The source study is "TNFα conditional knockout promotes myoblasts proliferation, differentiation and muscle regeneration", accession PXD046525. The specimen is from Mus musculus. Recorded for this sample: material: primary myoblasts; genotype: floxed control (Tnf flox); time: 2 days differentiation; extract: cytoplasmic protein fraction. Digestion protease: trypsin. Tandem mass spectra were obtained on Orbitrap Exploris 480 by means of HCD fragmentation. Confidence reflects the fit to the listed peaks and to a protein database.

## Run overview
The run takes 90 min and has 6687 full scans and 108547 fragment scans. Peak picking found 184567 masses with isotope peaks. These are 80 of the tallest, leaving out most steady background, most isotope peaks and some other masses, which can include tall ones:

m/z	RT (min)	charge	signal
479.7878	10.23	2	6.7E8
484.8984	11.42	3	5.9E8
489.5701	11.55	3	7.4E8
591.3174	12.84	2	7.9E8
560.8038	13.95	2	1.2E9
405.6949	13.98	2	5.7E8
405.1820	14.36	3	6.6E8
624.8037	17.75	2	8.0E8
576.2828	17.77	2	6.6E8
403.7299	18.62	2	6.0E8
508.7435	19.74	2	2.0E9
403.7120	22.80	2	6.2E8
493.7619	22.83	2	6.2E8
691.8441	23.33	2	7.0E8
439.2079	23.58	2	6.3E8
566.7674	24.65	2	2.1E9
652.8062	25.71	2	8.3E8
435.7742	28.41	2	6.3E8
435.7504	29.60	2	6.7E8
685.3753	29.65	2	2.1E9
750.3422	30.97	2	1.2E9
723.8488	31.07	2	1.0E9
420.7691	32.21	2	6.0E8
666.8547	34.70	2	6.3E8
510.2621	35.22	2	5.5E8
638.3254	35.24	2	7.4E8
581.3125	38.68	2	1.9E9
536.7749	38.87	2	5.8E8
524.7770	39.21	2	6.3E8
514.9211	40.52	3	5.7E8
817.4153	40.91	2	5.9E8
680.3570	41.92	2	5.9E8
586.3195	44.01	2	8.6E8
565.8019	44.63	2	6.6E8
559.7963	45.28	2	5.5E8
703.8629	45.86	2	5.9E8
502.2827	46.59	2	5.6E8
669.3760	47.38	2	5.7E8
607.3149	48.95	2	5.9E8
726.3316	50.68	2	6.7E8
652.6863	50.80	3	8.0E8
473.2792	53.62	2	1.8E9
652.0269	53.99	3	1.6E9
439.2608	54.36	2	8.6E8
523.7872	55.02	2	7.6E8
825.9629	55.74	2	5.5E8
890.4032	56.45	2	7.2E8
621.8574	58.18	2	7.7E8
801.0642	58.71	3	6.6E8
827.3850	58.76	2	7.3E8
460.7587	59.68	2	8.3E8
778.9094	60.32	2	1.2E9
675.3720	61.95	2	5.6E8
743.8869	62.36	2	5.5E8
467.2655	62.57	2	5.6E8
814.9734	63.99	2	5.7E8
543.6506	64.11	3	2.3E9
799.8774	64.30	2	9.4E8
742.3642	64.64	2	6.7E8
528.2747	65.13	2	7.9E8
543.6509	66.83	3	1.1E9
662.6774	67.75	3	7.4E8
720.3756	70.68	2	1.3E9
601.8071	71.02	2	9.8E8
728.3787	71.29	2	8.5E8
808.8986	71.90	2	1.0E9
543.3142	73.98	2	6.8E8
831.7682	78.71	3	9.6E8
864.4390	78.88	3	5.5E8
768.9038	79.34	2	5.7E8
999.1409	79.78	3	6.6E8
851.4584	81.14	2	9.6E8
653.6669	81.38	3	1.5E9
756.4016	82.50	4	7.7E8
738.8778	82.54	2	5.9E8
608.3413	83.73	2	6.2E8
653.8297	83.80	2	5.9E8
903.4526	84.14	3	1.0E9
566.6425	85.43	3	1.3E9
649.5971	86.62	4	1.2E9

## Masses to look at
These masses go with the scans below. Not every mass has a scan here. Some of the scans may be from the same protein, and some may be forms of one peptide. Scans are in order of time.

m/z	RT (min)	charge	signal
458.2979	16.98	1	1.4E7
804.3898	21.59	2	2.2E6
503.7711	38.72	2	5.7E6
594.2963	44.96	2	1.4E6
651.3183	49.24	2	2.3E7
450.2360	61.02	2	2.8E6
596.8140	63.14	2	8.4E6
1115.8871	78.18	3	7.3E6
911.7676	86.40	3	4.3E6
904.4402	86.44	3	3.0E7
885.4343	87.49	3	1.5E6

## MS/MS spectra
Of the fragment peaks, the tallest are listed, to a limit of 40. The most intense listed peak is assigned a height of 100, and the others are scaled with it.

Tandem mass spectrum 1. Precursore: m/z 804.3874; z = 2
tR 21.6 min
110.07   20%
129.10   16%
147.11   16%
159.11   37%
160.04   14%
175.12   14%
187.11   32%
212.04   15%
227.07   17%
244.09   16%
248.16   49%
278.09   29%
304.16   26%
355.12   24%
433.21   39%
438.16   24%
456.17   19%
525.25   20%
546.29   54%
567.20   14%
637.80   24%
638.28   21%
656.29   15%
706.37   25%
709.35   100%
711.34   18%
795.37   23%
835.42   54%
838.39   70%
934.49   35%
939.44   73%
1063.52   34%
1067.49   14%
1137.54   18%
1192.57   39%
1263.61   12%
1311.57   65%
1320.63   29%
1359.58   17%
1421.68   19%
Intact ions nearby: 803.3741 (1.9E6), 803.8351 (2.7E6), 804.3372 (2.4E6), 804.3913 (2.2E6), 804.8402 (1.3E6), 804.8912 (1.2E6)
Labelled peaks: 129.10 -> y1-H2O, 147.11 -> y1, 159.11 -> a2, 187.11 -> b2, 656.29 -> b7-H2O, 706.37 -> y7, 711.34 -> y14++, 835.42 -> y8, 934.49 -> y9, 1063.52 -> y10, 1192.57 -> y11, 1263.61 -> y12, 1320.63 -> y13, 1421.68 -> y14
Rank 1: SVTGAEEVESSGSLQK
Probability correct: 0.90
From: Calpain-2 catalytic subunit (Capn2, O08529)

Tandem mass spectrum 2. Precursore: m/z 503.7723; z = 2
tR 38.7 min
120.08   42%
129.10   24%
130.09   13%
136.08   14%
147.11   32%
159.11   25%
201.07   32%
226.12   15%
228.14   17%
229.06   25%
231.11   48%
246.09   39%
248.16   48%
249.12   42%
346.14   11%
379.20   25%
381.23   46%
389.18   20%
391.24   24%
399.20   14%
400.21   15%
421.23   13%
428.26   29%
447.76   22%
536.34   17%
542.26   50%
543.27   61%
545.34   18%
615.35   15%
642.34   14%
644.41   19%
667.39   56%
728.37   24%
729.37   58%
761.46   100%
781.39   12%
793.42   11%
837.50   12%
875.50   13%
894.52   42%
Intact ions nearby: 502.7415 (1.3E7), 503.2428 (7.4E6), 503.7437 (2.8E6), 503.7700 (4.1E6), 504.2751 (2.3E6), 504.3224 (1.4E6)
Labelled peaks: 129.10 -> y1-H2O, 130.09 -> y1-NH3, 136.08 -> imm Y, 147.11 -> y1, 229.06 -> b2-NH3, 246.09 -> b2, 381.23 -> y6++, 389.18 -> PQY internal, 536.34 -> y4, 615.35 -> PQYLI internal, 761.46 -> y6, 875.50 -> y7
Rank 1: MNPQYLIK
Probability correct: 0.98
From: Calpain-2 catalytic subunit (Capn2, O08529)

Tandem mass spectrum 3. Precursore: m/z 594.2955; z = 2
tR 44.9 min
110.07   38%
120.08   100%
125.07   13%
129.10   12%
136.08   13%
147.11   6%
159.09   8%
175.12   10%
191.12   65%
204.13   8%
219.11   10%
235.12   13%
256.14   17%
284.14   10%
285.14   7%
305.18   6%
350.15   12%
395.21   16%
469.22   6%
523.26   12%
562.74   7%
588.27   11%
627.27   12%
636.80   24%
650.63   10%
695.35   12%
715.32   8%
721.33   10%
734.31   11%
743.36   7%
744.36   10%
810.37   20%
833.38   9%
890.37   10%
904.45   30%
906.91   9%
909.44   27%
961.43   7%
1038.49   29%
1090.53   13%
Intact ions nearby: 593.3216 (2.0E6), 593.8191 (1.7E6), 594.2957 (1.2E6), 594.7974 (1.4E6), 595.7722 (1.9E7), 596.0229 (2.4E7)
Labelled peaks: 129.10 -> y1-H2O, 147.11 -> y1, 159.09 -> imm W, 204.13 -> y2, 256.14 -> a2, 284.14 -> b2, 305.18 -> y3, 469.22 -> b4, 904.45 -> y8, 1090.53 -> y9
Rank 1: PWGQVEWTGK
Probability correct: 0.99
From: Calpain-2 catalytic subunit (Capn2, O08529)

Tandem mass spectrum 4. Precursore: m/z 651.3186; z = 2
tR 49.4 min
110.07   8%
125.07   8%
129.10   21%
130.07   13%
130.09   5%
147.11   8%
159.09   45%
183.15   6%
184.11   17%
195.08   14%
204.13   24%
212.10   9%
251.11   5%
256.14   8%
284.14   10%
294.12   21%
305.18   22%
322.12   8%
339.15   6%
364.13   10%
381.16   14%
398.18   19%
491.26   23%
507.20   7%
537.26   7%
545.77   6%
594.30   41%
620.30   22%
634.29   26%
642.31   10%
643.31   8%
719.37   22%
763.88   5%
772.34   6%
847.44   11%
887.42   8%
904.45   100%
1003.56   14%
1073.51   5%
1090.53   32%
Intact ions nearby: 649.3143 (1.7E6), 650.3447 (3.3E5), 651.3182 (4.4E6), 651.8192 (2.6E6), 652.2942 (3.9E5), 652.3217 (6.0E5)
Against scan 3, this peptide measures about 114.05 Da heavier. Recurring here: scan 3's y1, y2, y3, y8 and y9. Shifted by that mass: that scan's b2 to 398.18 (b3 here).
Labelled peaks: 129.10 -> y1-H2O, 130.09 -> y1-NH3, 147.11 -> y1, 159.09 -> imm W, 184.11 -> a2, 195.08 -> b2-NH3, 204.13 -> y2, 212.10 -> b2, 256.14 -> PW-CO internal, 284.14 -> PW internal, 305.18 -> y3, 381.16 -> b3-NH3, 398.18 -> b3, 491.26 -> y4, 537.26 -> y9-NH3++, 545.77 -> y9++, 594.30 -> y10++, 620.30 -> y5, 642.31 -> prec-H2O++, 719.37 -> y6, 847.44 -> y7, 887.42 -> y8-NH3, 904.45 -> y8, 1073.51 -> y9-NH3, 1090.53 -> y9
Rank 1: NPWGQVEWTGK
Probability correct: 0.99
From: Calpain-2 catalytic subunit (Capn2, O08529)

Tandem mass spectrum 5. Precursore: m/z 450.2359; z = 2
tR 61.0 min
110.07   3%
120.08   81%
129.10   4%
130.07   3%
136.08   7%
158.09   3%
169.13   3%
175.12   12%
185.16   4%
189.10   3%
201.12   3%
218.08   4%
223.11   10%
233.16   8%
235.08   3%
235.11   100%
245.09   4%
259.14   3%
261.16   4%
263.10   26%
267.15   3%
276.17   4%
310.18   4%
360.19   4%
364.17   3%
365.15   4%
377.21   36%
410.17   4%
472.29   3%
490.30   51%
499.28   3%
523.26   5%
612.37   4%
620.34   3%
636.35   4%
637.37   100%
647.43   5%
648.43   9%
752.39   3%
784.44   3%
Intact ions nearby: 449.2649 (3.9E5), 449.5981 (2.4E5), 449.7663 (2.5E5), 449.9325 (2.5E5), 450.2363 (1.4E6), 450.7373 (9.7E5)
Labelled peaks: 120.08 -> imm F, 158.09 -> y1-NH3, 175.12 -> y1, 233.16 -> FL-CO internal, 235.11 -> a2, 245.09 -> b2-H2O, 259.14 -> y2-NH3, 261.16 -> FL internal, 263.10 -> b2, 276.17 -> y2, 310.18 -> y5-H2O++, 360.19 -> y3-NH3, 377.21 -> y3, 410.17 -> b3, 472.29 -> y4-H2O, 490.30 -> y4, 523.26 -> b4, 620.34 -> y5-NH3, 637.37 -> y5, 784.44 -> y6
Rank 1: N(deam)FFLTTR
Probability correct: 0.99
From: Calpain-2 catalytic subunit (Capn2, O08529)

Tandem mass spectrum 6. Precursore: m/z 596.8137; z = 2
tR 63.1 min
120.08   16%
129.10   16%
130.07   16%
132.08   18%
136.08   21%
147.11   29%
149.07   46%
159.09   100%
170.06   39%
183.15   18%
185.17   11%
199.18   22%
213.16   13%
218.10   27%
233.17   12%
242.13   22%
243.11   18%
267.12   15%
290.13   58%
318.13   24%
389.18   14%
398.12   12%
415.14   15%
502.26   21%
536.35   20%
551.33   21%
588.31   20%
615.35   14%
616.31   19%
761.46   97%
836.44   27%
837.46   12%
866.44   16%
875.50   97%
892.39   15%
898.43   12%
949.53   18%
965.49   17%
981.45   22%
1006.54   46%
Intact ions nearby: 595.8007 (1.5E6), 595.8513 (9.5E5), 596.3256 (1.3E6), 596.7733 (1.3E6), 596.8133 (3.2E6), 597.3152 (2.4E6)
Relative to scan 2, this peptide measures about 186.08 Da heavier. Recurring here: that scan's y1, y4, y6 and y7.
Labelled peaks: 129.10 -> y1-H2O, 136.08 -> imm Y, 147.11 -> y1, 159.09 -> imm W, 290.13 -> a2, 318.13 -> b2, 389.18 -> PQY internal, 415.14 -> b3-NH3, 502.26 -> PQYL internal, 536.35 -> y4, 588.31 -> prec-NH3++, 615.35 -> PQYLI internal, 761.46 -> y6, 875.50 -> y7, 1006.54 -> y8
Rank 1: WMNPQYLIK
Probability correct: 0.99
From: Calpain-2 catalytic subunit (Capn2, O08529)

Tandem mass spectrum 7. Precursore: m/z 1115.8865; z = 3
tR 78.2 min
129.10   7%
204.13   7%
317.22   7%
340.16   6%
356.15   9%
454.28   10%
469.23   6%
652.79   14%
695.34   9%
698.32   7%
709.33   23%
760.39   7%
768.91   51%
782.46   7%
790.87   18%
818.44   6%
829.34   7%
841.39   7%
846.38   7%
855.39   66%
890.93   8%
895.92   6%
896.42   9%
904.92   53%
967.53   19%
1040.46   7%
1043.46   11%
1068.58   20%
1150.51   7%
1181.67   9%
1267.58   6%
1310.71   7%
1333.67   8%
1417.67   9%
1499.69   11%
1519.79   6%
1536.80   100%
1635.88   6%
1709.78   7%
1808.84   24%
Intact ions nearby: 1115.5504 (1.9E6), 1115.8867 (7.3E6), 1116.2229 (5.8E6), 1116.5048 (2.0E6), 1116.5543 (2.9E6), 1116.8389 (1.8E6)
Labelled peaks: 129.10 -> y1-H2O, 204.13 -> y2, 317.22 -> y3, 356.15 -> PEE internal, 454.28 -> y4, 469.23 -> PEEL internal, 652.79 -> b12++, 709.33 -> b13++, 760.39 -> y14-NH3++, 768.91 -> y14++, 790.87 -> b14++, 818.44 -> y15++, 829.34 -> b7, 846.38 -> b15-H2O++, 855.39 -> b15++, 895.92 -> b16-H2O++, 896.42 -> b16-NH3++, 904.92 -> b16++, 967.53 -> y9, 1043.46 -> b9, 1068.58 -> y10, 1181.67 -> y11, 1310.71 -> y12, 1417.67 -> b13, 1536.80 -> y14, 1635.88 -> y15, 1709.78 -> b15, 1808.84 -> b16
Rank 1: KMGEDMHTIGFGIYEVPEELTGQTNIHLGK selected as M+1
Probability correct: 0.99
From: Calpain-2 catalytic subunit (Capn2, O08529)

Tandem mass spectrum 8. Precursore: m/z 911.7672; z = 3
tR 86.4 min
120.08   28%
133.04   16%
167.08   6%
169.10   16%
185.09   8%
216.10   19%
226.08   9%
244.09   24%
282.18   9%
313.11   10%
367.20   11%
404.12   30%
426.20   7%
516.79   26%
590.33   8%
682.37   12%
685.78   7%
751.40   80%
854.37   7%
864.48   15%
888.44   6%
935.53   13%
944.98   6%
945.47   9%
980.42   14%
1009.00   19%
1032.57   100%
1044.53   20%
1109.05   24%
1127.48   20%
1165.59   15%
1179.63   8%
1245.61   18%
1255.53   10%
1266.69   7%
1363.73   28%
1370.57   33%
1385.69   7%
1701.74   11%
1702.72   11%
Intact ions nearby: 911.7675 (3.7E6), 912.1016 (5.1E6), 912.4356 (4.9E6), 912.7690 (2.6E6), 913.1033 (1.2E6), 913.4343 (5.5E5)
Labelled peaks: no ion series assigned
Rank 1: no confident match

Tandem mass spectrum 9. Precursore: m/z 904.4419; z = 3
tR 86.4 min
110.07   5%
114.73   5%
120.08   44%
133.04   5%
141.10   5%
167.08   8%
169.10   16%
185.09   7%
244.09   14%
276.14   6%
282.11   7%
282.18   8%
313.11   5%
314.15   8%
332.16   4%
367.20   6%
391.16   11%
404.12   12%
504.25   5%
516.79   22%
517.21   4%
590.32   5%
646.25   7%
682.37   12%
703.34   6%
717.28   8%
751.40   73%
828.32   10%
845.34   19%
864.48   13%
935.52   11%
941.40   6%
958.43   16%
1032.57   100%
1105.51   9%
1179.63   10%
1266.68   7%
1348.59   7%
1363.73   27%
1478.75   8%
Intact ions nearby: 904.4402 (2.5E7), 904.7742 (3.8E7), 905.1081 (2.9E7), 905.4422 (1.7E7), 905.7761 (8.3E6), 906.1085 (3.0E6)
Labelled peaks: 120.08 -> imm F, 133.04 -> imm C(cam), 141.10 -> PA-CO internal, 167.08 -> PS-H2O internal, 169.10 -> PA internal, 185.09 -> PS internal, 244.09 -> b2, 276.14 -> FQ internal, 282.18 -> PAL internal, 314.15 -> PSF-H2O internal, 332.16 -> PSF internal, 367.20 -> y3, 391.16 -> FQD internal, 404.12 -> b3, 504.25 -> LFQD internal, 516.79 -> y10++, 517.21 -> b4, 590.32 -> y11++, 646.25 -> b5, 682.37 -> y13++, 717.28 -> b6, 751.40 -> y7, 828.32 -> b8-NH3, 845.34 -> b8, 864.48 -> y8, 935.52 -> y9, 941.40 -> b9-NH3, 958.43 -> b9, 1032.57 -> y10, 1105.51 -> b10, 1179.63 -> y11, 1266.68 -> y12, 1348.59 -> b12, 1363.73 -> y13, 1478.75 -> y14
Rank 1: NEC(cam)LEAGALFQDPSFPALPSSLGYK
Probability correct: 0.99
From: Calpain-2 catalytic subunit (Capn2, O08529)

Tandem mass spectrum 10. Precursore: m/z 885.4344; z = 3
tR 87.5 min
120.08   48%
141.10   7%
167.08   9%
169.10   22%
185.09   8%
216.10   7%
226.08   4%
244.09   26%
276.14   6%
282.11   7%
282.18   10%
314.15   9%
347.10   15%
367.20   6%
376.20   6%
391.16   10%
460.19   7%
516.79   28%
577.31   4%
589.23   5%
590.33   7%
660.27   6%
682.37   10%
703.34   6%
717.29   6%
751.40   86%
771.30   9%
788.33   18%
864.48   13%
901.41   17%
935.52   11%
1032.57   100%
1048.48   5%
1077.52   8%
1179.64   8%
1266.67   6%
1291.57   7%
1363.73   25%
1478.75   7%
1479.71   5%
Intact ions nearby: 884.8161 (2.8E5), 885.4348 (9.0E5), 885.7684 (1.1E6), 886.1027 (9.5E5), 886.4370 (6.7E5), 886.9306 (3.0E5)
Compared with scan 9, the neutral mass is about 57.02 Da lighter. Shared peaks include scan 9's y10, y10++, y11, y11++, y12, y13, y13++ and y14. Shifted by that mass: scan 9's b3 to 347.10, b4 to 460.19, b5 to 589.23, b6 to 660.27, b8 to 788.33.
Labelled peaks: 120.08 -> imm F, 141.10 -> PA-CO internal, 167.08 -> PS-H2O internal, 169.10 -> PA internal, 185.09 -> PS internal, 216.10 -> a2, 226.08 -> b2-H2O, 244.09 -> b2, 276.14 -> FQ internal, 282.18 -> PAL internal, 347.10 -> b3, 367.20 -> y3, 376.20 -> y7++, 391.16 -> FQD internal, 460.19 -> b4, 516.79 -> y10++, 589.23 -> b5, 590.33 -> y11++, 660.27 -> b6, 682.37 -> y13++, 717.29 -> b7, 751.40 -> y7, 771.30 -> b8-NH3, 788.33 -> b8, 864.48 -> y8, 901.41 -> b9, 935.52 -> y9, 1032.57 -> y10, 1048.48 -> b10, 1179.64 -> y11, 1266.67 -> y12, 1291.57 -> b12, 1363.73 -> y13, 1478.75 -> y14
Rank 1: NECLEAGALFQDPSFPALPSSLGYK
Probability correct: 0.99
From: Calpain-2 catalytic subunit (Capn2, O08529)

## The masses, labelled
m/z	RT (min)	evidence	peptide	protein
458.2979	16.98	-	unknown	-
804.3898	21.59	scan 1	SVTGAEEVESSGSLQK	Capn2
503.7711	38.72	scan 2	MNPQYLIK	Capn2
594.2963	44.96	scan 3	PWGQVEWTGK	Capn2
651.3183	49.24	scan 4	NPWGQVEWTGK	Capn2
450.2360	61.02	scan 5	N(deam)FFLTTR	Capn2
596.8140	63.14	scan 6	WMNPQYLIK	Capn2
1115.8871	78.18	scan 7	KMGEDMHTIGFGIYEVPEELTGQTNIHLGK selected as M+1	Capn2
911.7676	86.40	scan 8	unknown	-
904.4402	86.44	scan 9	NEC(cam)LEAGALFQDPSFPALPSSLGYK	Capn2
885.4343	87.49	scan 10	NECLEAGALFQDPSFPALPSSLGYK	Capn2

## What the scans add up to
- Scans 1, 2, 3, 4, 5, 6, 7, 9 and 10: 8 peptides of Calpain-2 catalytic subunit (Capn2, O08529). These scans cover residues 37-61, 265-280, 286-296, 382-390 and 421-457 of its 700 residues.